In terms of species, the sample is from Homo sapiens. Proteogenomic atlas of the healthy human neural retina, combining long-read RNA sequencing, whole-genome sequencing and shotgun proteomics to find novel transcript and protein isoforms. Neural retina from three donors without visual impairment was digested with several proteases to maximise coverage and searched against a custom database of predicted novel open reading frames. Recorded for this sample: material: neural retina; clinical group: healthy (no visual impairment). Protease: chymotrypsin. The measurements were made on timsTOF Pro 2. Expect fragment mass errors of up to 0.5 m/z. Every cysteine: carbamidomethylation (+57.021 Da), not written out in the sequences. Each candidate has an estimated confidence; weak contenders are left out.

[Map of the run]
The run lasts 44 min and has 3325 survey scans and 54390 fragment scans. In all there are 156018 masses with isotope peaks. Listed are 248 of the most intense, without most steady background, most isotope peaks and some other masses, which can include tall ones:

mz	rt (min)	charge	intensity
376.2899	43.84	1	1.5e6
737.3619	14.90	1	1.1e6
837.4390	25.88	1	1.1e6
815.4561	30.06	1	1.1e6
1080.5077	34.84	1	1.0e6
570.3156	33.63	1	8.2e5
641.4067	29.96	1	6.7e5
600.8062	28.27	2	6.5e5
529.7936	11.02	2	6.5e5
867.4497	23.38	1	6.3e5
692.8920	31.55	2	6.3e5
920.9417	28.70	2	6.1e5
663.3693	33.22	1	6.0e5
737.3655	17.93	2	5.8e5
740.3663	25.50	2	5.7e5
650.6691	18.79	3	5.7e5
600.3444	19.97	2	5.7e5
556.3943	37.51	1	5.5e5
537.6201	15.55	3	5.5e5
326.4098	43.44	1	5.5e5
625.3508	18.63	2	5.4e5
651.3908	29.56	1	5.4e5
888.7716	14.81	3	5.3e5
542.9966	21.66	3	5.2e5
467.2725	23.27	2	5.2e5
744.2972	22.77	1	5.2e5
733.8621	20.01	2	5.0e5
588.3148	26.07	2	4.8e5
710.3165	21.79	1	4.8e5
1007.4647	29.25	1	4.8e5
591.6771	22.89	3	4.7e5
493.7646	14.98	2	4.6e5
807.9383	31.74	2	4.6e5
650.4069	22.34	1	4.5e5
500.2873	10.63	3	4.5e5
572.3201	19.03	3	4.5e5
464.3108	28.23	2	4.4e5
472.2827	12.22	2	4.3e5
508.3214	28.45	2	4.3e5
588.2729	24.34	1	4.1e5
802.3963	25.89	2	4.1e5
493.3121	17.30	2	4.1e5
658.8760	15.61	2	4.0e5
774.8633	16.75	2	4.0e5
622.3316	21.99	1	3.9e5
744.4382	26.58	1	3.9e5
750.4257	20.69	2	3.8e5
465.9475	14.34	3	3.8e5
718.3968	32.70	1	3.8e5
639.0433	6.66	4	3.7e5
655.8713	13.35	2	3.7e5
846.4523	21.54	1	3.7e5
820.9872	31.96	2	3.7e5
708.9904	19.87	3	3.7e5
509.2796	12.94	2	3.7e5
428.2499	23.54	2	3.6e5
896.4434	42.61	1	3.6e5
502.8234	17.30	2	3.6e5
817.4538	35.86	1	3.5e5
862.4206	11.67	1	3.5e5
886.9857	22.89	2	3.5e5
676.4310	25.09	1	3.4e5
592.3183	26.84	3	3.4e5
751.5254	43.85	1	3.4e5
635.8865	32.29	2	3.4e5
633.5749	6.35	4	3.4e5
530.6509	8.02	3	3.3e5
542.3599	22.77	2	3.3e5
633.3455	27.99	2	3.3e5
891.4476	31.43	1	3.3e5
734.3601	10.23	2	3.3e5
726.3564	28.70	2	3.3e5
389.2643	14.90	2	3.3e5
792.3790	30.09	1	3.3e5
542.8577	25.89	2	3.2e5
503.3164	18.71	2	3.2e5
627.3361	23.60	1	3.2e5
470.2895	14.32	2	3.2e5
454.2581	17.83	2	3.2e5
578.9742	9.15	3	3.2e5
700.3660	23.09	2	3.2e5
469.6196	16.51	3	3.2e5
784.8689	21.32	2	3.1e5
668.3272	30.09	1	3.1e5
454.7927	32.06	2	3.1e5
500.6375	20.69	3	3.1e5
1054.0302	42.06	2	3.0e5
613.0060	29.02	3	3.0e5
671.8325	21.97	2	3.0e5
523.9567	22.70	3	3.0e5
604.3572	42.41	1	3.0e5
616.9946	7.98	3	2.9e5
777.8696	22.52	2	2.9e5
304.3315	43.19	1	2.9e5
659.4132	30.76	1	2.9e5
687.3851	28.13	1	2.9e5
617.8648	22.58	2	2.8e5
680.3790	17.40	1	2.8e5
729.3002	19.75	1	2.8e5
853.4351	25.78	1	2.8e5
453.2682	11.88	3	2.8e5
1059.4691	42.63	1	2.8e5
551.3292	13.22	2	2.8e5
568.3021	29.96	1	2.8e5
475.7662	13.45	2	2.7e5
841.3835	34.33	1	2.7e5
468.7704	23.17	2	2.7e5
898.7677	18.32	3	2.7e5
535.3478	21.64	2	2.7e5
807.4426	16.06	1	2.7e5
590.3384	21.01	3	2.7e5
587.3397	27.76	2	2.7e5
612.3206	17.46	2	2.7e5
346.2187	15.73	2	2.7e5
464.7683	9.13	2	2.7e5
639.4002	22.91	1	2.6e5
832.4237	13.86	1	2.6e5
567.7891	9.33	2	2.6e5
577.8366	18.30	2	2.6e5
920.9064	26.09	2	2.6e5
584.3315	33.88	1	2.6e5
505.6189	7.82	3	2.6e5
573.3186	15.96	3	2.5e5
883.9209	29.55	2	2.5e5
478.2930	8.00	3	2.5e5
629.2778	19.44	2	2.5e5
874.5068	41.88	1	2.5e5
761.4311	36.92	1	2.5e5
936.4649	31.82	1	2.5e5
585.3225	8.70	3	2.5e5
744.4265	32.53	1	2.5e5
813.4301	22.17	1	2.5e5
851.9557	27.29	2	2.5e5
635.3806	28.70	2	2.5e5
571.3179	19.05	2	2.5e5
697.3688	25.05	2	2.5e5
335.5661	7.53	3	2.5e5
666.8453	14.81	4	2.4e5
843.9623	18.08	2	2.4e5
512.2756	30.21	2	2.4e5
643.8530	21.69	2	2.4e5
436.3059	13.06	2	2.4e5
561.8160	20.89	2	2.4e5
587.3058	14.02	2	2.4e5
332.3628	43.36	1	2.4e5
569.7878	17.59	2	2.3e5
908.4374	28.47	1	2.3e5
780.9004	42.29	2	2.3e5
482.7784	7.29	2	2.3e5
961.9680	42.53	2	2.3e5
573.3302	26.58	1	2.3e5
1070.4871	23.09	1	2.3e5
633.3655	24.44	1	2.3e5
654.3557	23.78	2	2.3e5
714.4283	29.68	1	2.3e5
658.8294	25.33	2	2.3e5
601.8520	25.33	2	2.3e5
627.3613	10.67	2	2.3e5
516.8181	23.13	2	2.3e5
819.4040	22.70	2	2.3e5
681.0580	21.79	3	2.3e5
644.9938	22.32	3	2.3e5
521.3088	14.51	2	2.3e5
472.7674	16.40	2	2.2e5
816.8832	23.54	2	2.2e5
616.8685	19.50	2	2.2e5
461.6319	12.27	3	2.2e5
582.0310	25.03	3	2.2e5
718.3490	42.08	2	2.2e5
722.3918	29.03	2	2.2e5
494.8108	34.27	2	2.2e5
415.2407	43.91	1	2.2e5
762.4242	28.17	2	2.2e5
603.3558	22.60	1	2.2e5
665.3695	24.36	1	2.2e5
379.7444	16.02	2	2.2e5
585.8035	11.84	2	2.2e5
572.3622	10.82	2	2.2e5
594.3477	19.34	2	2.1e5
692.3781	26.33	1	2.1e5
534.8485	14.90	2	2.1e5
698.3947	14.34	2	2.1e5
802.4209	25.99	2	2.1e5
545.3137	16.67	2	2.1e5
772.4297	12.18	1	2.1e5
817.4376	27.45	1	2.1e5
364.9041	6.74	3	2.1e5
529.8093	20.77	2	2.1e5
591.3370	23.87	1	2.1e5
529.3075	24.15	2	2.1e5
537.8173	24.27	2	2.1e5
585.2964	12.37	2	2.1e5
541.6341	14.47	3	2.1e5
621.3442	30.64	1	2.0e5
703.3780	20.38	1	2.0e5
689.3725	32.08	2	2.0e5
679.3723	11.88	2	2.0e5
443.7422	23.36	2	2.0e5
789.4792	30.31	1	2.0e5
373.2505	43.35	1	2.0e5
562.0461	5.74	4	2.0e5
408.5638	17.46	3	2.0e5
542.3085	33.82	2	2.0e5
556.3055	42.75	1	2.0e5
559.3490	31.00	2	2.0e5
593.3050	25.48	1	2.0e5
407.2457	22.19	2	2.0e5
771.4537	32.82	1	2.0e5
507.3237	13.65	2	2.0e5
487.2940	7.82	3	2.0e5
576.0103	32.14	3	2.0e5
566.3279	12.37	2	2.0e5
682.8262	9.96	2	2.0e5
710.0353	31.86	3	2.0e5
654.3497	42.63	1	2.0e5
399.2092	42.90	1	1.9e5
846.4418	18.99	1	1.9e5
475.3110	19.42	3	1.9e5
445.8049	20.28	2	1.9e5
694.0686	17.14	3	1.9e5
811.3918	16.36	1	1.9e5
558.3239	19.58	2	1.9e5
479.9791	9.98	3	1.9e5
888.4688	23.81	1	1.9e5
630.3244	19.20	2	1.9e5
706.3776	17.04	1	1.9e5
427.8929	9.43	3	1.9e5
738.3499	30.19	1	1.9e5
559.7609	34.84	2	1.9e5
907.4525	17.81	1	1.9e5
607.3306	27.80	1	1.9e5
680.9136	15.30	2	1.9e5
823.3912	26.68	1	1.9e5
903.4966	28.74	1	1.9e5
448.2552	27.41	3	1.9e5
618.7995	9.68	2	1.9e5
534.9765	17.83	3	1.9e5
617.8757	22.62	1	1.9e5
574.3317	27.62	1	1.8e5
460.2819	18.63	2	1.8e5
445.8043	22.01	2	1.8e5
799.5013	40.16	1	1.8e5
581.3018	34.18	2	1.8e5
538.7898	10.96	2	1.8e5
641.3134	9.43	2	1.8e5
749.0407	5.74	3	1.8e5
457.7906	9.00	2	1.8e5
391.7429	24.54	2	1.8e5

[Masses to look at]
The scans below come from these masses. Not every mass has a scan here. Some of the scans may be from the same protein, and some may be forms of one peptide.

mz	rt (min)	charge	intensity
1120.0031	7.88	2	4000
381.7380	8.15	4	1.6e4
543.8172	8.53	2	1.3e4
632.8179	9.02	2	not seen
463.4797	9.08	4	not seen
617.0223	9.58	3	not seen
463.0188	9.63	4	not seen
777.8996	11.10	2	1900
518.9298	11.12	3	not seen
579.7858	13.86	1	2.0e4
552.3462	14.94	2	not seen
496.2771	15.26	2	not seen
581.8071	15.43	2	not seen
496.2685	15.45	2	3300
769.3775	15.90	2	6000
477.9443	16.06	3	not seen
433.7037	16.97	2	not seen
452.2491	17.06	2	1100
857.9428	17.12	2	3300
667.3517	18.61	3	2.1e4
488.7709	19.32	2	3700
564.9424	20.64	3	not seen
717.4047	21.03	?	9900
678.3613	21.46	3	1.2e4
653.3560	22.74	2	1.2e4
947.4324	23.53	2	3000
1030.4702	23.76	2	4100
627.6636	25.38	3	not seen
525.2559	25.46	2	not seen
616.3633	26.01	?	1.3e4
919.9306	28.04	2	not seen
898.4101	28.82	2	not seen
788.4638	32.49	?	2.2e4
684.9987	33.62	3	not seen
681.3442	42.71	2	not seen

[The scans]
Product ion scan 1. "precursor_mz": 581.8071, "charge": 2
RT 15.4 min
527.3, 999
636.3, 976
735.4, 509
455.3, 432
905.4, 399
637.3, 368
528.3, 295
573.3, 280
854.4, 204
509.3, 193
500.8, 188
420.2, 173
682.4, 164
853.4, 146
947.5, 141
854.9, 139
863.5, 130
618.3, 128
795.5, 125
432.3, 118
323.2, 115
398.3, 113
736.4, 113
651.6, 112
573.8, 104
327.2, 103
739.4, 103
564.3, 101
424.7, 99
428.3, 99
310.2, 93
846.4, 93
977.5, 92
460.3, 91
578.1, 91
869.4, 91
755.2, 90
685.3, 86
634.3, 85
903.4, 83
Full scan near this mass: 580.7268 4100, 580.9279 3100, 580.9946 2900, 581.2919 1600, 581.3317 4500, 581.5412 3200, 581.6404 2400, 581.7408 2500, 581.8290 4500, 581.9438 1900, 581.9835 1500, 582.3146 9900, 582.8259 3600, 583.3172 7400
Ions assigned:
- y2, 310.2
- y5, 636.3
- y6, 735.4
- y7, 863.5
- y7 2+, 432.3
- b4, 428.3
- b5, 527.3
- b8, 853.4
- y5-H2O, 618.3
- y7-NH3, 846.4
- b5-H2O, 509.3
- b5 iso1, 528.3
- y5 iso1, 637.3
- y6 iso1, 736.4
Match: GELKVPNDKY
Reliability: confident

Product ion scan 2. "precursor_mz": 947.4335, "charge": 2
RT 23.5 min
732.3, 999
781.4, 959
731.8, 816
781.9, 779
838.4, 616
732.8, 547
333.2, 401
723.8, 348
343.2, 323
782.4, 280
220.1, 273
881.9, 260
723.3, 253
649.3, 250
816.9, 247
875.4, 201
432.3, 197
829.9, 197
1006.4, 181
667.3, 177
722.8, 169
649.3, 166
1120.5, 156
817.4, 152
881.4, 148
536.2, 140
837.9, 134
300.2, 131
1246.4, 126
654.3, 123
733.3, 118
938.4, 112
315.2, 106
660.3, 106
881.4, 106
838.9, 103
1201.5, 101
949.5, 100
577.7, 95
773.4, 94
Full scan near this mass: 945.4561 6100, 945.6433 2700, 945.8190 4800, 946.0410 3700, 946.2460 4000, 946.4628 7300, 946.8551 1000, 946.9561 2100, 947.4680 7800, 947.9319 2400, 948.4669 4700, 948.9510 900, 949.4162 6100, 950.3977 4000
Ions assigned:
- y2, 220.1
- y3, 333.2
- y4, 432.3
- b7, 660.3
- b9, 875.4
- b10, 1006.4
- b11, 1120.5
- y3-H2O, 315.2
- b12-H2O, 1201.5
- precursor-H2O 2+, 938.4
Match: QTGSGTQTNMNVNEVISN
Reliability: probable

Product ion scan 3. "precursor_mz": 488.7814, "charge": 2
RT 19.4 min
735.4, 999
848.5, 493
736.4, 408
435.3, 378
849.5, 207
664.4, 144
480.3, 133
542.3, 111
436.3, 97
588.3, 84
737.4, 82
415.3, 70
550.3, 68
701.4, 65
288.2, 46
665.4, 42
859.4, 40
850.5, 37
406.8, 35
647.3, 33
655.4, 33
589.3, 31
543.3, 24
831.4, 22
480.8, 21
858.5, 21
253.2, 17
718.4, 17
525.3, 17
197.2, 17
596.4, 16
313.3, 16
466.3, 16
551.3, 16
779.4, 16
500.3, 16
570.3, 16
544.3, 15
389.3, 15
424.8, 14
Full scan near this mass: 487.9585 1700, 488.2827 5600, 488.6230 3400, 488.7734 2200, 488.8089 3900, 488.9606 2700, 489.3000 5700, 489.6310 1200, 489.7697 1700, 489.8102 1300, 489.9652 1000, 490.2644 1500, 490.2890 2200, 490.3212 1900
Ions assigned:
- y3, 435.3
- y4, 550.3
- y5, 664.4
- y6, 735.4
- y7, 848.5
- b3, 313.3
- b5, 542.3
- b6, 655.4
- y5-NH3, 647.3
- y7-NH3, 831.4
- y3 iso1, 436.3
- b5 iso1, 543.3
- y4 iso1, 551.3
- y5 iso1, 665.4
- y6 iso1, 736.4
- y7 iso1, 849.5
Match: KIANDIRF
Reliability: confident

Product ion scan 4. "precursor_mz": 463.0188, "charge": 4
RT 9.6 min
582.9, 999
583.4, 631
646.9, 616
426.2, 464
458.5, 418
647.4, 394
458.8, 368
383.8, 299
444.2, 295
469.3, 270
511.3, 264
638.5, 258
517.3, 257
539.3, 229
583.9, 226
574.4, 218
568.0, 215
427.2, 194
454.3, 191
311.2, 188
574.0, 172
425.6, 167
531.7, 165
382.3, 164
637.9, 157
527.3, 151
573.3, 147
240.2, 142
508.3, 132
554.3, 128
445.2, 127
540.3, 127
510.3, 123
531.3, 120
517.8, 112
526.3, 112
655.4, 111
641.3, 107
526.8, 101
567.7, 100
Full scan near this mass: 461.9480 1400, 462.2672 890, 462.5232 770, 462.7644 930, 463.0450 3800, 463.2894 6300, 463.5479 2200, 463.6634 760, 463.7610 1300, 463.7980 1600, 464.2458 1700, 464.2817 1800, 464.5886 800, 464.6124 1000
Ions assigned:
- y3, 382.3
- y4, 510.3
- y5, 638.5
- y9 2+, 554.3
- y10 2+, 582.9
- y11 2+, 646.9
- b4, 444.2
- b2-H2O, 240.2
- b3-H2O, 311.2
- b4-H2O, 426.2
- b5-H2O, 539.3
- precursor-H2O 4+, 458.5
Match: EKADIKGPEDKKKHLL
Reliability: confident

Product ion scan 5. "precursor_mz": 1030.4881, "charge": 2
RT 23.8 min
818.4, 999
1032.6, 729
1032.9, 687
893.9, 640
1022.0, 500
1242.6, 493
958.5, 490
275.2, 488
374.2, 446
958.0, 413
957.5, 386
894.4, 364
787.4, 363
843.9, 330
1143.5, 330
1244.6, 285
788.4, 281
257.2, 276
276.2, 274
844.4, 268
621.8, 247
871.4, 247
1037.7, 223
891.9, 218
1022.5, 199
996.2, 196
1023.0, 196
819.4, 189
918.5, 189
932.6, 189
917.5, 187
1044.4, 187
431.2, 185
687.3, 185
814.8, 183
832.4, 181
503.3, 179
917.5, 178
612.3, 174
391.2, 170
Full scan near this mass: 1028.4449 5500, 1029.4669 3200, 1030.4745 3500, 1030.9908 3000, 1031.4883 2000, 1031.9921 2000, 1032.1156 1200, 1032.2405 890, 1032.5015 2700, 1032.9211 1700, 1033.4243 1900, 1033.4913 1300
Ions assigned:
- y2, 275.2
- y3, 374.2
- y7, 818.4
- y8, 917.5
- b9, 1044.4
- b10, 1143.5
- b11, 1242.6
- b11 2+, 621.8
- b14 2+, 787.4
- b15 2+, 843.9
- b17 2+, 957.5
- y2-H2O, 257.2
- precursor-H2O 2+, 1022.0
- y7 iso1, 819.4
Match: LQGTREEDDVVSEDLVQQ
Reliability: probable

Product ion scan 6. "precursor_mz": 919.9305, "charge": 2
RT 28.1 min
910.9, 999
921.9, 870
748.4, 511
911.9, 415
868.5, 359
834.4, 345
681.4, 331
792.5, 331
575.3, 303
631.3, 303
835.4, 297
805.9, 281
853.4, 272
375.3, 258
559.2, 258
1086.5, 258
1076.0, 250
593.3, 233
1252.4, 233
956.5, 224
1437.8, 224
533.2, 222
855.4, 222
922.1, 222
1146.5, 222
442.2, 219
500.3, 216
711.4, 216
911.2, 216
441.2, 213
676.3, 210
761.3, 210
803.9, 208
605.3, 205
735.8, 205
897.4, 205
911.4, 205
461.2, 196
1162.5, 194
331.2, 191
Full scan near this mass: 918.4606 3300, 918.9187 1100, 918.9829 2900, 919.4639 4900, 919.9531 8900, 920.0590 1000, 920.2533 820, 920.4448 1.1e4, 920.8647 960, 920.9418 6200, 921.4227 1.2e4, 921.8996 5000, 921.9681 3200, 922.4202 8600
Ions assigned:
- y3, 375.3
- y6, 748.4
- y10 2+, 575.3
- b5, 533.2
- b13 2+, 676.3
- precursor-H2O 2+, 910.9
Match: TAMDNASKNASEMIDKL
Reliability: possible

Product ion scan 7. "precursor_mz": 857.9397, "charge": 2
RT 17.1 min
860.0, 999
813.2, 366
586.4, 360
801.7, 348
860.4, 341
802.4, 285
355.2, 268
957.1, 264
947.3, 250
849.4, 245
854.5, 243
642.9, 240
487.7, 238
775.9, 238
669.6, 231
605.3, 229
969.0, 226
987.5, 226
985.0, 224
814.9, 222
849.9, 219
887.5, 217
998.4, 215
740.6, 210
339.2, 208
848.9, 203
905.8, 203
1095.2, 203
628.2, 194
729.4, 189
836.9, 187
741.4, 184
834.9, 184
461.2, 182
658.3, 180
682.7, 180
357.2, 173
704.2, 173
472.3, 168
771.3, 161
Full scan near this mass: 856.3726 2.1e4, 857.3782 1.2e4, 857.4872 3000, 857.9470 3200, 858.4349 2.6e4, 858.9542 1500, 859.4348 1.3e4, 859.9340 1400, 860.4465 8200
Ions assigned: no ion series assigned
Match: no peptide assigned

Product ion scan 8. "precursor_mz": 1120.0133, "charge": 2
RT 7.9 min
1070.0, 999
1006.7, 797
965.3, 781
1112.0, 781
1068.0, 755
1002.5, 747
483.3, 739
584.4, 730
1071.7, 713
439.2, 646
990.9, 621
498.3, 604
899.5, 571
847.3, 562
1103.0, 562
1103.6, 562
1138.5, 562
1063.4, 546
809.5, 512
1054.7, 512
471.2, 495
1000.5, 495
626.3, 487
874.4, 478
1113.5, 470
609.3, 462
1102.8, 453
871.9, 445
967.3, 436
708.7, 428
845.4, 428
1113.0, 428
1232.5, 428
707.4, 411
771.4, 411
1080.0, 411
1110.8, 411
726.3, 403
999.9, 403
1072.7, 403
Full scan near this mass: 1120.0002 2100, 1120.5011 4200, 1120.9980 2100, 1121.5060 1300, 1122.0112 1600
Ions assigned:
- y7, 845.4
- b4, 498.3
- b5, 626.3
- b9, 1138.5
- b5-NH3, 609.3
- precursor-H2O 2+, 1110.8
Match: IQQQQQQQQQQTQQNHMS
Reliability: probable

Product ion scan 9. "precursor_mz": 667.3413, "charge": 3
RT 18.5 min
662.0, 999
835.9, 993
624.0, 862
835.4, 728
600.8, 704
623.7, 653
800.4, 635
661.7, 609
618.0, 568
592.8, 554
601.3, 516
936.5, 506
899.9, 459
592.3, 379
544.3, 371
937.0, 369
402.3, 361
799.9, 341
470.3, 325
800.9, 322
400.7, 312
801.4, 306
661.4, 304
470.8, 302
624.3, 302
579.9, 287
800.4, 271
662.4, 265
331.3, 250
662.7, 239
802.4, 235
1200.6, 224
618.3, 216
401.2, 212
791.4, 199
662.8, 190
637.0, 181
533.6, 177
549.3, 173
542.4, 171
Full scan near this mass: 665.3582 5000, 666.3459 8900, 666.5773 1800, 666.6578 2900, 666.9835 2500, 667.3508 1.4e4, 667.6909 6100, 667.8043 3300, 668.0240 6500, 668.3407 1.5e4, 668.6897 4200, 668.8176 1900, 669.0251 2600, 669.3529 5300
Ions assigned:
- y3, 331.3
- y4, 402.3
- y8, 800.4
- y18 2+, 936.5
- b5, 542.4
- b9 2+, 470.3
- b11, 1200.6
- b11 2+, 600.8
- b15 2+, 799.9
- b16 2+, 835.4
- b17 2+, 899.9
- b18 3+, 624.0
- y11-H2O 2+, 579.9
- y12-H2O 2+, 637.0
- precursor-H2O 3+, 661.7
Match: KGTVRPANDFNPDADAKAL
Reliability: probable

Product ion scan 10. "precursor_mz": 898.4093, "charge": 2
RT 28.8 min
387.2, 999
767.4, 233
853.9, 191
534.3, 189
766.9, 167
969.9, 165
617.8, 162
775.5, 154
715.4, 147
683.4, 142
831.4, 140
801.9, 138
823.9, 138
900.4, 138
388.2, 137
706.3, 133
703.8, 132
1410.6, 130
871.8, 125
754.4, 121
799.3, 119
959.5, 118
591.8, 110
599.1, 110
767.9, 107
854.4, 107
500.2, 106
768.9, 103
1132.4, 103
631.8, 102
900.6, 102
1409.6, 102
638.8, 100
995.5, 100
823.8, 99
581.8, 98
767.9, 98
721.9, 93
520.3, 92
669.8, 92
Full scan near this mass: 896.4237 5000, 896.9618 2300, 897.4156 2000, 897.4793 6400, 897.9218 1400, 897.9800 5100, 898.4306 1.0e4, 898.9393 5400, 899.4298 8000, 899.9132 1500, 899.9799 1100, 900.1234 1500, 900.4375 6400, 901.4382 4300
Ions assigned:
- y4, 387.2
- y5, 534.3
- y14, 1410.6
- b13 2+, 631.8
- b14, 1409.6
- y4 iso1, 388.2
Match: KLSGGDDDAAGQFFPEAA
Reliability: possible

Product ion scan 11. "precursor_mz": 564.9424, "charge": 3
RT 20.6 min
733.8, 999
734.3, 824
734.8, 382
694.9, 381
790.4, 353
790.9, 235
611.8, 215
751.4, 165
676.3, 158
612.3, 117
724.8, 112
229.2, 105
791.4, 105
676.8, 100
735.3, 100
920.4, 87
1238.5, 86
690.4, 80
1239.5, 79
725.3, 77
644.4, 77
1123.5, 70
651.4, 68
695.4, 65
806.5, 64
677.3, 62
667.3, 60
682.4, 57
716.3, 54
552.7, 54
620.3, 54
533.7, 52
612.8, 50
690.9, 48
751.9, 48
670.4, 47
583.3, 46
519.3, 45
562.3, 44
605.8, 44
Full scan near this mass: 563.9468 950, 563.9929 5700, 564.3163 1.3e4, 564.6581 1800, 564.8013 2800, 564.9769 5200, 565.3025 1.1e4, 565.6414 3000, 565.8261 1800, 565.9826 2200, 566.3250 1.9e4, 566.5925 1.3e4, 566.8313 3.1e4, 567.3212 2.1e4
Ions assigned:
- y2, 229.2
- y8, 806.5
- y11 2+, 583.3
- y12 2+, 611.8
- y14 2+, 733.8
- y15 2+, 790.4
- y13-H2O 2+, 667.3
- y13 2+ or y7-NH3, 676.3
Match: IIDEGEDDLGRGGHPL
Reliability: probable

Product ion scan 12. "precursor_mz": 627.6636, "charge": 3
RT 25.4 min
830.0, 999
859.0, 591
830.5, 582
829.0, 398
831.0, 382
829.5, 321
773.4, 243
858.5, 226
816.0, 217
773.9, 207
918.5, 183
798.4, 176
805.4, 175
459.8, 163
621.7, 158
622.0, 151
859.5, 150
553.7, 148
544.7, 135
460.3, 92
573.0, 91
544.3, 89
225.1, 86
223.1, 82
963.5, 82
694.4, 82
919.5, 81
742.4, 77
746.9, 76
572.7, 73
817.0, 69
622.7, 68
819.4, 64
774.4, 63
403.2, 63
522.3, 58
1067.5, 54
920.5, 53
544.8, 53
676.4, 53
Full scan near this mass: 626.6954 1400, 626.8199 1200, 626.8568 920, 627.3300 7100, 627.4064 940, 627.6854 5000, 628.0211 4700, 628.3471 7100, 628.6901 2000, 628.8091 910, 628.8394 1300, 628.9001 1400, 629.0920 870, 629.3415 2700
Ions assigned:
- y2, 223.1
- y5, 522.3
- y9, 963.5
- y15 2+, 829.0
- b2, 225.1
- b6, 676.4
- b7, 805.4
- b7 2+, 403.2
- b8, 918.5
- b8 2+, 459.8
- b14 2+, 773.4
- b15 2+, 830.0
- b16 2+, 858.5
- precursor-H2O 3+, 621.7
- b8 iso1, 919.5
Match: SHPRVVELPKTDEGLGF
Reliability: confident

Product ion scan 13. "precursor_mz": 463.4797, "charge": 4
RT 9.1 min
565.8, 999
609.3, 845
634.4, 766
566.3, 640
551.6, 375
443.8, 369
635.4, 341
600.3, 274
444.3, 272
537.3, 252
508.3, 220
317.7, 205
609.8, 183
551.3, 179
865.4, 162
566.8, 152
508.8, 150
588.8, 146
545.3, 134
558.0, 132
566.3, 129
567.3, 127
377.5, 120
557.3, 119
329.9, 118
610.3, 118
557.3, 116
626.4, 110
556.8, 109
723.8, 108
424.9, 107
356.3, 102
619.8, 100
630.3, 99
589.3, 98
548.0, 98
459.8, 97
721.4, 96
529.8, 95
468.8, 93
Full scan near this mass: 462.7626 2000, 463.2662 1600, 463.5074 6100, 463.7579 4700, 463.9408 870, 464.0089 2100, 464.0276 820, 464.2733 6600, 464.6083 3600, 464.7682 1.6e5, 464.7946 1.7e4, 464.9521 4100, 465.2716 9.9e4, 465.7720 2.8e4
Ions assigned:
- y4, 537.3
- y5, 634.4
- y5 2+, 317.7
- y6, 721.4
- y14 3+, 588.8
- b7 2+, 443.8
- b8 2+, 508.3
- b9 2+, 565.8
- b10 2+, 609.3
- y5 iso1, 635.4
Match: SRKRNEDEDSPNKLY
Reliability: confident

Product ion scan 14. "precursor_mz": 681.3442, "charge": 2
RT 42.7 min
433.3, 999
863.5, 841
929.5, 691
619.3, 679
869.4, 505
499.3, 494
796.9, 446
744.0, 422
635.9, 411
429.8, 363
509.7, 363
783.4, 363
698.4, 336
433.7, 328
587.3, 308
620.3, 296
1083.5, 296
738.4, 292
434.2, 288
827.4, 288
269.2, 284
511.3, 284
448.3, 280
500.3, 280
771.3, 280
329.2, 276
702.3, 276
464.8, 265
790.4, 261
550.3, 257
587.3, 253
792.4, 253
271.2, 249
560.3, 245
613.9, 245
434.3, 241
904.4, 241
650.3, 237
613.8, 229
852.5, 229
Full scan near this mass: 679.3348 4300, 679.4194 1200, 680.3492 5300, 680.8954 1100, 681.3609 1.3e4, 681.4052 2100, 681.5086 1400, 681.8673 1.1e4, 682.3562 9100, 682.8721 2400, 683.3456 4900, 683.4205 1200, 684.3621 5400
Ions assigned:
- y4, 433.3
- y5, 619.3
- y7, 863.5
- b3, 271.2
- b5, 499.3
- b8, 929.5
- b10, 1083.5
- y5 iso1, 620.3
Match: GVNVEPFWPGLF
Reliability: probable

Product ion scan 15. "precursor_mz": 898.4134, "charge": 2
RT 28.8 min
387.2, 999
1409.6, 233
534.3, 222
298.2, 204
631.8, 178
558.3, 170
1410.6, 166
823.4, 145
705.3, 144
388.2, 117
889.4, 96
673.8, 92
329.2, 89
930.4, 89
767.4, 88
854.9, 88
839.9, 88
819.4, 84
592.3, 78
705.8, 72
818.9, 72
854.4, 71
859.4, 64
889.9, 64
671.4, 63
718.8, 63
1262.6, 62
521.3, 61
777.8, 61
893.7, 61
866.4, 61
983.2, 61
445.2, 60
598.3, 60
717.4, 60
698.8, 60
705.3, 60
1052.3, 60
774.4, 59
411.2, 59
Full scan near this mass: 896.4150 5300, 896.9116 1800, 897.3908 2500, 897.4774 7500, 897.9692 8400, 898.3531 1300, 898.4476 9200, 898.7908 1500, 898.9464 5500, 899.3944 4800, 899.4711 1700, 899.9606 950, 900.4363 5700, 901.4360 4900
Ions assigned:
- y4, 387.2
- y5, 534.3
- y8, 866.4
- y14, 1410.6
- b3, 329.2
- b6, 558.3
- b9, 859.4
- b10, 930.4
- b13, 1262.6
- b13 2+, 631.8
- b14, 1409.6
- b14 2+, 705.3
- precursor-H2O 2+, 889.4
- y4 iso1, 388.2
Match: KLSGGDDDAAGQFFPEAA
Reliability: probable

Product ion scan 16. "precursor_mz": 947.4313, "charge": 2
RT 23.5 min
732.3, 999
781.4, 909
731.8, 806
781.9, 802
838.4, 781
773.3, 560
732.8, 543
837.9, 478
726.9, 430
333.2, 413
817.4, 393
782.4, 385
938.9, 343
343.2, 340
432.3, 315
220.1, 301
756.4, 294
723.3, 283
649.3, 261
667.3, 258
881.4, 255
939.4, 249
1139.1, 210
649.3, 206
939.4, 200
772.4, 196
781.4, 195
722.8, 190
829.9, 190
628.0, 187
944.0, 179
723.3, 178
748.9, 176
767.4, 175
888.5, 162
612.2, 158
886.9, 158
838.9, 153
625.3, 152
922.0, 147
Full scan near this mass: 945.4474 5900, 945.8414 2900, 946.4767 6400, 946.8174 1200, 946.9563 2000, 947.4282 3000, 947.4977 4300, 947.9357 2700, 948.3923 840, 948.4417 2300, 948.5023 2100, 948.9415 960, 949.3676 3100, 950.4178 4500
The same precursor as scan 2 and at about the same time. The peaks in common include scan 2's y2, y3 and y4.
Ions assigned:
- y2, 220.1
- y3, 333.2
- y4, 432.3
- y8, 888.5
- y7-H2O, 756.4
Match: QTGSGTQTNMNVNEVISN
Reliability: possible

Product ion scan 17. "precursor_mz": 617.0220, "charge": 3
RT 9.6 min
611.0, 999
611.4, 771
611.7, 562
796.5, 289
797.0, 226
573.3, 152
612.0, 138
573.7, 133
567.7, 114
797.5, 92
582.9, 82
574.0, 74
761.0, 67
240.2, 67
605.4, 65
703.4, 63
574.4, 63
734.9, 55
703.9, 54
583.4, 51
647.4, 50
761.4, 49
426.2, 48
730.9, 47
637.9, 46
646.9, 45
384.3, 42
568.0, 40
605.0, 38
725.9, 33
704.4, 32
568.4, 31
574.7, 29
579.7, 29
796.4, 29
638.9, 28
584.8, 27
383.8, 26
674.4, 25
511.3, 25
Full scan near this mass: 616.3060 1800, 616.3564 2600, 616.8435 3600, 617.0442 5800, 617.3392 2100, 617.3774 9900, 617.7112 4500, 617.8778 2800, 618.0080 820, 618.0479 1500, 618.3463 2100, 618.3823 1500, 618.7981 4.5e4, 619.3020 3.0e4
Ions assigned:
- y10 2+, 582.9
- y11 2+, 646.9
- y12 2+, 703.4
- y13 2+, 761.0
- y14 2+, 796.5
- b15 3+, 573.3
- b2-H2O, 240.2
- precursor-H2O 3+, 611.0
Match: EKADIKGPEDKKKHLL
Reliability: probable

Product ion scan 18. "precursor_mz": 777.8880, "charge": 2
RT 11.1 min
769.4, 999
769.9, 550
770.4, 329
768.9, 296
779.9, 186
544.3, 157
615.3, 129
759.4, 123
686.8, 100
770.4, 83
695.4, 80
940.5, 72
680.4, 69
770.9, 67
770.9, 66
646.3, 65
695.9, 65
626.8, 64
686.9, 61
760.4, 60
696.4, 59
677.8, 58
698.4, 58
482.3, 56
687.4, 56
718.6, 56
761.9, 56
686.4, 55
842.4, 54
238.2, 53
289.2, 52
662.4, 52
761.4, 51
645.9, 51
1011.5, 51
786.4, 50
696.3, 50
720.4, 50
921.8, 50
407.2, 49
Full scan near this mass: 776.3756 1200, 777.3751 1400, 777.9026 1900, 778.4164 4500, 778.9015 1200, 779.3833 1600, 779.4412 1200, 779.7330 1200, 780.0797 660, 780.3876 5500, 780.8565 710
Ions assigned:
- y4, 482.3
- y9, 940.5
- y10, 1011.5
- b5, 544.3
- b6, 615.3
- b8, 759.4
- b14 2+, 695.4
- y6-NH3, 680.4
- precursor-H2O 2+, 768.9
- b8 iso1, 760.4
Match: QSEKAAGSVSKSTQF
Reliability: probable

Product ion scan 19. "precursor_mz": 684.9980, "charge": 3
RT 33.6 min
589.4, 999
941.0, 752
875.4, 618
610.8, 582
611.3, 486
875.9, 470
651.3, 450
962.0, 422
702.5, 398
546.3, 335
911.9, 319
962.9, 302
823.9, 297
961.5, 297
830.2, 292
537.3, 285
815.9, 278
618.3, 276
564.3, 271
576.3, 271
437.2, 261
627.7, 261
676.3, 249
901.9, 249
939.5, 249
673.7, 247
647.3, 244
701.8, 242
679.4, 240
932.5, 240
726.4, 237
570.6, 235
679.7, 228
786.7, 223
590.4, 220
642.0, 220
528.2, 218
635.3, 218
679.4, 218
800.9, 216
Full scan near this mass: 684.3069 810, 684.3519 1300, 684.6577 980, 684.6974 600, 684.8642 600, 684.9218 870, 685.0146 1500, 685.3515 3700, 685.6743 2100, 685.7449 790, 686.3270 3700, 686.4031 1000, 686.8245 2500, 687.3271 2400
Ions assigned:
- y5, 589.4
- y6, 702.5
- y16 2+, 875.4
- y17 2+, 941.0
- y18 3+, 651.3
- b11 2+, 546.3
- b12 2+, 610.8
- b13 2+, 676.3
- b18 2+, 962.0
- b11-H2O 2+, 537.3
- precursor-H2O 3+, 679.4
- y5 iso1, 590.4
Match: TAMDNASKNASEMIDKLTL
Reliability: probable

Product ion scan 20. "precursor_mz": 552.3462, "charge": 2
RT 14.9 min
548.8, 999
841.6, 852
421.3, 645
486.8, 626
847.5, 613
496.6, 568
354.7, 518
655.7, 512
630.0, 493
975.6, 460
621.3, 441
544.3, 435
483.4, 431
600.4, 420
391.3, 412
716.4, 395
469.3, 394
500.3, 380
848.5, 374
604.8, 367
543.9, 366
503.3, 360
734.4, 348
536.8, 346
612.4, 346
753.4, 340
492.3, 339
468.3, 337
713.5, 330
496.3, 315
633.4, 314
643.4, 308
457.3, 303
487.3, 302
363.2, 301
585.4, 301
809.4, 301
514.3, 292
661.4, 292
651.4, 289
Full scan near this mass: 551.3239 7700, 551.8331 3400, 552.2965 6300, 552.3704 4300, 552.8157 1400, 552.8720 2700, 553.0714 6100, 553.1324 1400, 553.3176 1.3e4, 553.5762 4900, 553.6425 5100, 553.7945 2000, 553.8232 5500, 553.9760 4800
Ions assigned:
- y3, 391.3
- y4, 492.3
- y5, 621.3
- y6, 734.4
- y7, 847.5
- y8, 975.6
- b4, 483.4
- b5, 612.4
- b6, 713.5
- b7, 841.6
- y7 iso1, 848.5
Match: KKIIETKML
Reliability: confident

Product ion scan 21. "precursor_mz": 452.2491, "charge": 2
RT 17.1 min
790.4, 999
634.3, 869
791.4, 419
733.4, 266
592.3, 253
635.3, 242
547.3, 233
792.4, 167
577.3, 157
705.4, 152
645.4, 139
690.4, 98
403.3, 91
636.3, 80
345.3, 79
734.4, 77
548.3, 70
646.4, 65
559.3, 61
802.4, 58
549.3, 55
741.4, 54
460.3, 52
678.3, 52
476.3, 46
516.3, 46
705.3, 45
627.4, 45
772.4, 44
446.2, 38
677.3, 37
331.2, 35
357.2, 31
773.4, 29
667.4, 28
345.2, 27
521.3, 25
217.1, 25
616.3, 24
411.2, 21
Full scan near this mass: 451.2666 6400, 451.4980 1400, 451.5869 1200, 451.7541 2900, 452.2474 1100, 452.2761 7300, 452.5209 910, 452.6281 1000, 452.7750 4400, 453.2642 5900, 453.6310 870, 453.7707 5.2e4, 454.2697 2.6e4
Ions assigned:
- y3, 345.3
- y4, 460.3
- y5, 547.3
- y6, 634.3
- y7, 733.4
- y8, 790.4
- b4, 357.2
- b6, 559.3
- y6-H2O, 616.3
- y5 iso1, 548.3
- y6 iso1, 635.3
- y7 iso1, 734.4
- y8 iso1, 791.4
Match: IGVSSDRGL
Reliability: confident

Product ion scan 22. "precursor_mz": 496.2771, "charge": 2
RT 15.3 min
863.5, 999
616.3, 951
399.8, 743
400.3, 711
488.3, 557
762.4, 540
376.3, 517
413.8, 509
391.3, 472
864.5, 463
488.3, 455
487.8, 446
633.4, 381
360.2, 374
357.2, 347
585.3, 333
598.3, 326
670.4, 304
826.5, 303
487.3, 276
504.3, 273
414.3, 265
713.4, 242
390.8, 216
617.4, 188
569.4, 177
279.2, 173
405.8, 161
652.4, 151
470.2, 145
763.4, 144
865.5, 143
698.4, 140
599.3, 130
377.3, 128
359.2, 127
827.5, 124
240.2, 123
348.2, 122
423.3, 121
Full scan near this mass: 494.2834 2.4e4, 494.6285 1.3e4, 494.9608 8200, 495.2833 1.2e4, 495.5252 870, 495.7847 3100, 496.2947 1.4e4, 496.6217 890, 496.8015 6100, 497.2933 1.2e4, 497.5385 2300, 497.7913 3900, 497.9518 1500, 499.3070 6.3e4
Ions assigned:
- y2, 279.2
- y3, 376.3
- y4, 504.3
- y5, 633.4
- y6, 762.4
- y7, 863.5
- b3, 359.2
- b4, 488.3
- b5, 616.3
- b6, 713.4
- b6 2+, 357.2
- b7, 826.5
- b7 2+, 413.8
- y7-H2O 2+, 423.3
- b4-H2O, 470.2
- b5-H2O, 598.3
- y3 iso1, 377.3
- b5 iso1, 617.4
- y6 iso1, 763.4
- b7 iso1, 827.5
- y7 iso1, 864.5
Match: KTEEKPIF
Reliability: confident

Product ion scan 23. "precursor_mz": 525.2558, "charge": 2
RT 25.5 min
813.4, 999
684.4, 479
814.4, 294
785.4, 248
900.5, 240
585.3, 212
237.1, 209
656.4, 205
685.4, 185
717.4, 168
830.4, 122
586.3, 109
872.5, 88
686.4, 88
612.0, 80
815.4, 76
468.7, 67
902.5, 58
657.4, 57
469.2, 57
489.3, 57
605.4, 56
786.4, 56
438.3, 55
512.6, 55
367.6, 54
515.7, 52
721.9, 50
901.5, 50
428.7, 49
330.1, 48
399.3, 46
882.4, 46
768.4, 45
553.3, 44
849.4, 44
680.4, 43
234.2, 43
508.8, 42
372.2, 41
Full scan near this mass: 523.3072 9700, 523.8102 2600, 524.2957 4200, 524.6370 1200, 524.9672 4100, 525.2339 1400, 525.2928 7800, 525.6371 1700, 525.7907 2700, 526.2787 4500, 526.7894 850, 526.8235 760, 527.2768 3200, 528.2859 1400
Ions assigned: no ion series assigned
Match: unidentified

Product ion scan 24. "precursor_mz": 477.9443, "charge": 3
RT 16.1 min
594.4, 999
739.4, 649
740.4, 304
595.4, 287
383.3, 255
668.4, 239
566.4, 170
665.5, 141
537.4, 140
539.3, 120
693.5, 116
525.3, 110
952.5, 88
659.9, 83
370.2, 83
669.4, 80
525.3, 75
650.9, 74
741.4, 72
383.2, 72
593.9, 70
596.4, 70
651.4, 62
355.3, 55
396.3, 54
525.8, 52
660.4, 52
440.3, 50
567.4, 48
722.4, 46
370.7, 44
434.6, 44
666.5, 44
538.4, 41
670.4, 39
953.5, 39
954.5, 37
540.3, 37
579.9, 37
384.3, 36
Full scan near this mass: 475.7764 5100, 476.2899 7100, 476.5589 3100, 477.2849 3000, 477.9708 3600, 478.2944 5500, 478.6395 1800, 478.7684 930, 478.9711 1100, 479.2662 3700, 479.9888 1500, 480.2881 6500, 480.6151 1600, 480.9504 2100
Ions assigned:
- y5, 539.3
- y6, 668.4
- y7, 739.4
- y7 2+, 370.2
- y10, 952.5
- b5, 537.4
- b6, 594.4
- b7, 693.5
- b11 2+, 593.9
- b13 2+, 650.9
- y7-NH3, 722.4
- a3, 355.3
- a6, 566.4
- b3 or y4, 383.3
- y11 2+ or b10 2+, 525.3
- b5 iso1, 538.4
- y5 iso1, 540.3
- b6 iso1, 595.4
- y6 iso1, 669.4
- y7 iso1, 740.4
- y10 iso1, 953.5
Match: RIIPGGVAERHGGL
Reliability: confident

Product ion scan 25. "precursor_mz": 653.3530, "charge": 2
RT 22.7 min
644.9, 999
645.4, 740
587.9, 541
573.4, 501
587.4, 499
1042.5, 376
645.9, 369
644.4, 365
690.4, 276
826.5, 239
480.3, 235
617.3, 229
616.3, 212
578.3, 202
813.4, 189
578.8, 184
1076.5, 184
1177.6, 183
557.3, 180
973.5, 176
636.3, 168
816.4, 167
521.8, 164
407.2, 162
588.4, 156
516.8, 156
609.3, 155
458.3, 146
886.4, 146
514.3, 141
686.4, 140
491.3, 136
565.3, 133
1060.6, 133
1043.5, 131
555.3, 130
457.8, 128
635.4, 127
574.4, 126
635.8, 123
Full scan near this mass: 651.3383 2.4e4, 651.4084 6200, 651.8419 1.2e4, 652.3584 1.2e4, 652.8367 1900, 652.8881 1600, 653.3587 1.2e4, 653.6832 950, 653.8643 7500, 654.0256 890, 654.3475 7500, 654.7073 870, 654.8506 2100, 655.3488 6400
Relative to scan 22, the neutral mass is about 314.15 Da heavier. The peaks in common include that scan's b5 and b7. Moved by the same mass: scan 22's y3 to 690.4 (y6 here), y6 to 1076.5 (y9 here), y7 to 1177.6 (y10 here).
Ions assigned:
- y4, 480.3
- y6, 690.4
- y9, 1076.5
- y10, 1177.6
- b5, 616.3
- b7, 826.5
- b8, 973.5
- b9, 1060.6
- b10 2+, 587.4
- b9-H2O, 1042.5
- precursor-H2O 2+, 644.4
Match: KTEEKPIFSLN
Reliability: confident

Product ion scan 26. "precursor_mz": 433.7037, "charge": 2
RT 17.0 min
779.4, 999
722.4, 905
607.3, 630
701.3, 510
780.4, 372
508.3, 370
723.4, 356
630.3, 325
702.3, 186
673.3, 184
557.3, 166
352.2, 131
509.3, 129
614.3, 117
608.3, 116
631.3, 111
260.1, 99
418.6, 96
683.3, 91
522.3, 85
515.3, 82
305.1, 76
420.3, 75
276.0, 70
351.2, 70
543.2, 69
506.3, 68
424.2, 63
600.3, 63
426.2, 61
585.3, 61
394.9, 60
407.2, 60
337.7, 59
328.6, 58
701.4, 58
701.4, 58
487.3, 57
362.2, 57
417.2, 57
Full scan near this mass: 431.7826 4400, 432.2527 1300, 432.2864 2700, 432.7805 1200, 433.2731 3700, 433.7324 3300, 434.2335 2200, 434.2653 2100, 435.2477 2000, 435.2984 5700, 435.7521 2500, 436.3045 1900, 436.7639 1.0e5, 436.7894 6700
Ions assigned:
- y3, 352.2
- y4, 508.3
- y5, 607.3
- y6, 722.4
- y7, 779.4
- b3, 260.1
- b5, 515.3
- b6, 630.3
- b7, 701.3
- b7-H2O, 683.3
- a5, 487.3
- a7, 673.3
- y4 iso1, 509.3
- y5 iso1, 608.3
- b6 iso1, 631.3
- y6 iso1, 723.4
- y7 iso1, 780.4
Match: SGDVRDAF
Reliability: confident

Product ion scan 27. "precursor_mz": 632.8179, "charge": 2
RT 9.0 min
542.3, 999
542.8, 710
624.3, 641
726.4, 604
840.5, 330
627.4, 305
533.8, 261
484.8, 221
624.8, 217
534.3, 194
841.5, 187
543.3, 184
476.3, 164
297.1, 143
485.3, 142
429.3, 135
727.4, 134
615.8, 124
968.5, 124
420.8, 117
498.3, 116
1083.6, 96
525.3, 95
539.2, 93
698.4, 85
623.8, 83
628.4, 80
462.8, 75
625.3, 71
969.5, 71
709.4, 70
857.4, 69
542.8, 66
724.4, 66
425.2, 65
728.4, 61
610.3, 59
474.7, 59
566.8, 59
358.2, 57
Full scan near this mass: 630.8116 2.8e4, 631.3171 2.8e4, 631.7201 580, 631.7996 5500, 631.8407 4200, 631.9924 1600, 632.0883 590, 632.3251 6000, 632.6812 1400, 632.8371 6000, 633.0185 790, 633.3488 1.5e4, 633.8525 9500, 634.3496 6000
Ions assigned:
- y2, 297.1
- y3, 425.2
- y4, 539.2
- b5, 498.3
- b6, 627.4
- b7, 726.4
- b8, 840.5
- b8 2+, 420.8
- b9, 968.5
- b9 2+, 484.8
- b10, 1083.6
- b10 2+, 542.3
- b6-NH3, 610.3
- b7-NH3, 709.4
- a7, 698.4
- precursor-H2O 2+, 623.8
- b6 iso1, 628.4
- b7 iso1, 727.4
- b8 iso1, 841.5
- b9 iso1, 969.5
Match: KRAAAEVNQDY
Reliability: confident

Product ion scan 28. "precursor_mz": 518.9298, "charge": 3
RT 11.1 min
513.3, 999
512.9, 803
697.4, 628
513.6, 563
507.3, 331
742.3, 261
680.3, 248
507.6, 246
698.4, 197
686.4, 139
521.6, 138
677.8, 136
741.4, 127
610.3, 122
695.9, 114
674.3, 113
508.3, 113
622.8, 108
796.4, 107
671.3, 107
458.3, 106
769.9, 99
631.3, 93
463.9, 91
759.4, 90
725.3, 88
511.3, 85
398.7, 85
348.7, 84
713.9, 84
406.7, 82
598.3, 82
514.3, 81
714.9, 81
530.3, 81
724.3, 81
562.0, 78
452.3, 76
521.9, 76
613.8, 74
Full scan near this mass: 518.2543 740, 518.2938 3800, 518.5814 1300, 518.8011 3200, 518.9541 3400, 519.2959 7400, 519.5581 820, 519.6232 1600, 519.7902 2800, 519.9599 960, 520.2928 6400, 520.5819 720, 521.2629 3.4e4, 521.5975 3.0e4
Ions assigned:
- y5, 610.3
- y6, 697.4
- y7, 796.4
- y7 2+, 398.7
- y14 2+, 713.9
- b8, 759.4
- b13 2+, 631.3
- y6-NH3, 680.3
- b6-NH3, 598.3
- precursor-H2O 3+, 513.3
- y6 iso1, 698.4
Match: QSEKAAGSVSKSTQF
Reliability: probable

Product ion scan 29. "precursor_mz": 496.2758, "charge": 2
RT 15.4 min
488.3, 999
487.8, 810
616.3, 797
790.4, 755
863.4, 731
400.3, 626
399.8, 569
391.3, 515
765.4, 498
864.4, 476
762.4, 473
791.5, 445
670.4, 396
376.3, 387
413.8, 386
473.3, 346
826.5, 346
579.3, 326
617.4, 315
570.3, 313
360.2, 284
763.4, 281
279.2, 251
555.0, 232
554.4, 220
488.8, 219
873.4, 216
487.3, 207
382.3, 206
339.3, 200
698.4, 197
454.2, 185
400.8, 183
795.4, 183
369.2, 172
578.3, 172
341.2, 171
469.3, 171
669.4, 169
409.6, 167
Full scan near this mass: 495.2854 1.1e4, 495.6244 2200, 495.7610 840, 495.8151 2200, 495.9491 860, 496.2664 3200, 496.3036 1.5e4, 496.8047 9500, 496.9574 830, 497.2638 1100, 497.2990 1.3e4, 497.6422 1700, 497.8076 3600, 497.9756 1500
Same precursor as scan 22 and at about the same time. Shared peaks include scan 22's b4, b5, b7, b7 2+, y2, y3, y6 and y7.
Ions assigned:
- y2, 279.2
- y3, 376.3
- y6, 762.4
- y7, 863.4
- b4, 488.3
- b5, 616.3
- b7, 826.5
- b7 2+, 413.8
- b3-H2O, 341.2
- b5 iso1, 617.4
- y6 iso1, 763.4
- y7 iso1, 864.4
Match: KTEEKPIF
Reliability: confident

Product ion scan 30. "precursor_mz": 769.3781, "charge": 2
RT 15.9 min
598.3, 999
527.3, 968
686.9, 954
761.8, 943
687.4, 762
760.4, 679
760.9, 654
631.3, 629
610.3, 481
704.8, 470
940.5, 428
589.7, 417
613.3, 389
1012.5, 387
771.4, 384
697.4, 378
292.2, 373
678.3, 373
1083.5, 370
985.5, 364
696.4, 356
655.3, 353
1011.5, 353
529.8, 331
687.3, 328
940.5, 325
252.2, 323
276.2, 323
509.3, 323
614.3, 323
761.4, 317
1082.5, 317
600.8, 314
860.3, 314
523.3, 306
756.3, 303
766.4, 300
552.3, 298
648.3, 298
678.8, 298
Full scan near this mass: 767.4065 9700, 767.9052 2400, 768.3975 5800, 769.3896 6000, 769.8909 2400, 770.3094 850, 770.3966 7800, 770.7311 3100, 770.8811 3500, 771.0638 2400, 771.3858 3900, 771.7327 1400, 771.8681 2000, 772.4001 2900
Relative to scan 18, this peptide measures about 17.02 Da lighter. The peaks in common include that scan's y9 and y10. Shifted by that mass: scan 18's b5 to 527.3, b6 to 598.3.
Ions assigned:
- y5, 610.3
- y6, 697.4
- y9, 940.5
- y10, 1011.5
- y11, 1082.5
- b5, 527.3
- b6, 598.3
- b7, 655.3
- y2-H2O, 276.2
- b5-H2O, 509.3
- precursor-H2O 2+, 760.4
Match: (pyro)-QSEKAAGSVSKSTQF
Reliability: confident

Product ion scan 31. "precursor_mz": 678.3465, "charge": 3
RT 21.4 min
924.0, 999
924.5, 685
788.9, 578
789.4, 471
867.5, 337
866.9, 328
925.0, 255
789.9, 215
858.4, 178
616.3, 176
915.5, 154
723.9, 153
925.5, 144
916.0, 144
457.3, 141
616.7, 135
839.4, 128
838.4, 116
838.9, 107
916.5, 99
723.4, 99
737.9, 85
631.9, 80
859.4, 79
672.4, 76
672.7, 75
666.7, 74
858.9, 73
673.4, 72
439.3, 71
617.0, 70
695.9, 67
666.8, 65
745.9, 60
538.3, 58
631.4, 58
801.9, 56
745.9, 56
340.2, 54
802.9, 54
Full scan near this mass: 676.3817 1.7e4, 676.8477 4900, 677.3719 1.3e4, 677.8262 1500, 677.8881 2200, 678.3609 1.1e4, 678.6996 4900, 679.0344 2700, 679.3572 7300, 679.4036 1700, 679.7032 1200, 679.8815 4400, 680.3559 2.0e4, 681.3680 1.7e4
Ions assigned:
- y9 2+, 538.3
- y11 2+, 631.4
- y12 2+, 695.9
- y14 2+, 788.9
- y15 2+, 838.4
- y16 2+, 866.9
- y17 2+, 924.0
- b5, 457.3
- b12 2+, 617.0
- b4-H2O, 340.2
- b5-H2O, 439.3
Match: SVNGVSVEGEHHEKAVELL
Reliability: confident

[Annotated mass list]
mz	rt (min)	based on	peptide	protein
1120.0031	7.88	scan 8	IQQQQQQQQQQTQQNHMS	LIN7A
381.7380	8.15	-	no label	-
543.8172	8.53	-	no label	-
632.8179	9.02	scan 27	KRAAAEVNQDY	FH
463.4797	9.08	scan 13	SRKRNEDEDSPNKLY	RPL31
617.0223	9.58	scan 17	EKADIKGPEDKKKHLL	ATP5F1C
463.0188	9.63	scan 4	EKADIKGPEDKKKHLL	ATP5F1C
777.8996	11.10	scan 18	QSEKAAGSVSKSTQF	FIS1
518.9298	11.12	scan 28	QSEKAAGSVSKSTQF	FIS1
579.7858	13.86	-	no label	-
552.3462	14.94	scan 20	KKIIETKML	ATP6V1D
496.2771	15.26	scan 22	KTEEKPIF	ATP5F1C
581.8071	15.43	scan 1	GELKVPNDKY	FH
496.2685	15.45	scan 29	KTEEKPIF	ATP5F1C
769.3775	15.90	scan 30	(pyro)-QSEKAAGSVSKSTQF	FIS1
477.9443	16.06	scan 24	RIIPGGVAERHGGL	LIN7A
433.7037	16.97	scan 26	SGDVRDAF	ANXA6
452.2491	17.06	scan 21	IGVSSDRGL	ATP5F1C
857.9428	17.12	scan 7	no label	-
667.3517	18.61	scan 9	KGTVRPANDFNPDADAKAL	ANXA6
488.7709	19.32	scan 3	KIANDIRF	FH
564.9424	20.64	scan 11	IIDEGEDDLGRGGHPL	CCS
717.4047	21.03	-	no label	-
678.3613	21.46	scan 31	SVNGVSVEGEHHEKAVELL	LIN7A (or a close relative)
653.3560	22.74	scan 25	KTEEKPIFSLN	ATP5F1C
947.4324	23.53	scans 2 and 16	QTGSGTQTNMNVNEVISN	FH
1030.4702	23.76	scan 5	LQGTREEDDVVSEDLVQQ	ANXA6
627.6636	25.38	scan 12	SHPRVVELPKTDEGLGF	LIN7A
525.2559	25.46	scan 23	no label	-
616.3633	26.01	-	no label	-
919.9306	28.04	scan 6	TAMDNASKNASEMIDKL (only a guess)	ATP5F1C, if the peptide is right
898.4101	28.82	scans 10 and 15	KLSGGDDDAAGQFFPEAA	ANXA6
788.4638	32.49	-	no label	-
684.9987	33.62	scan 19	TAMDNASKNASEMIDKLTL	ATP5F1C
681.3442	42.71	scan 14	GVNVEPFWPGLF	RPLP1

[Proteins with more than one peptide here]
- Scans 1, 2, 3 and 27: 4 peptides of Fumarate hydratase, mitochondrial (FH, P07954). These scans cover residues 58-67, 100-110, 142-159 and 337-344 of its 510 residues. Scan 16 may belong here too.
- Scans 4, 17, 19, 21, 22, 25 and 29: 5 peptides of ATP synthase F(1) complex subunit gamma, mitochondrial (ATP5F1C, P36542). These scans cover residues 78-102, 197-207 and 255-273 of its 298 residues. Scan 6 may belong here too.
- Scans 5, 9, 15 and 26: 4 peptides of Annexin A6 (ANXA6, P08133). These scans cover residues 162-179, 319-336, 354-372 and 583-590 of its 673 residues. Scan 10 may belong here too.
- Scans 8, 12, 24 and 31: 4 peptides of Protein lin-7 homolog A (LIN7A, O14910). These scans cover residues 104-120, 136-149, 157-175 and 216-233 of its 233 residues. 1 of the peptides could also come from a close relative.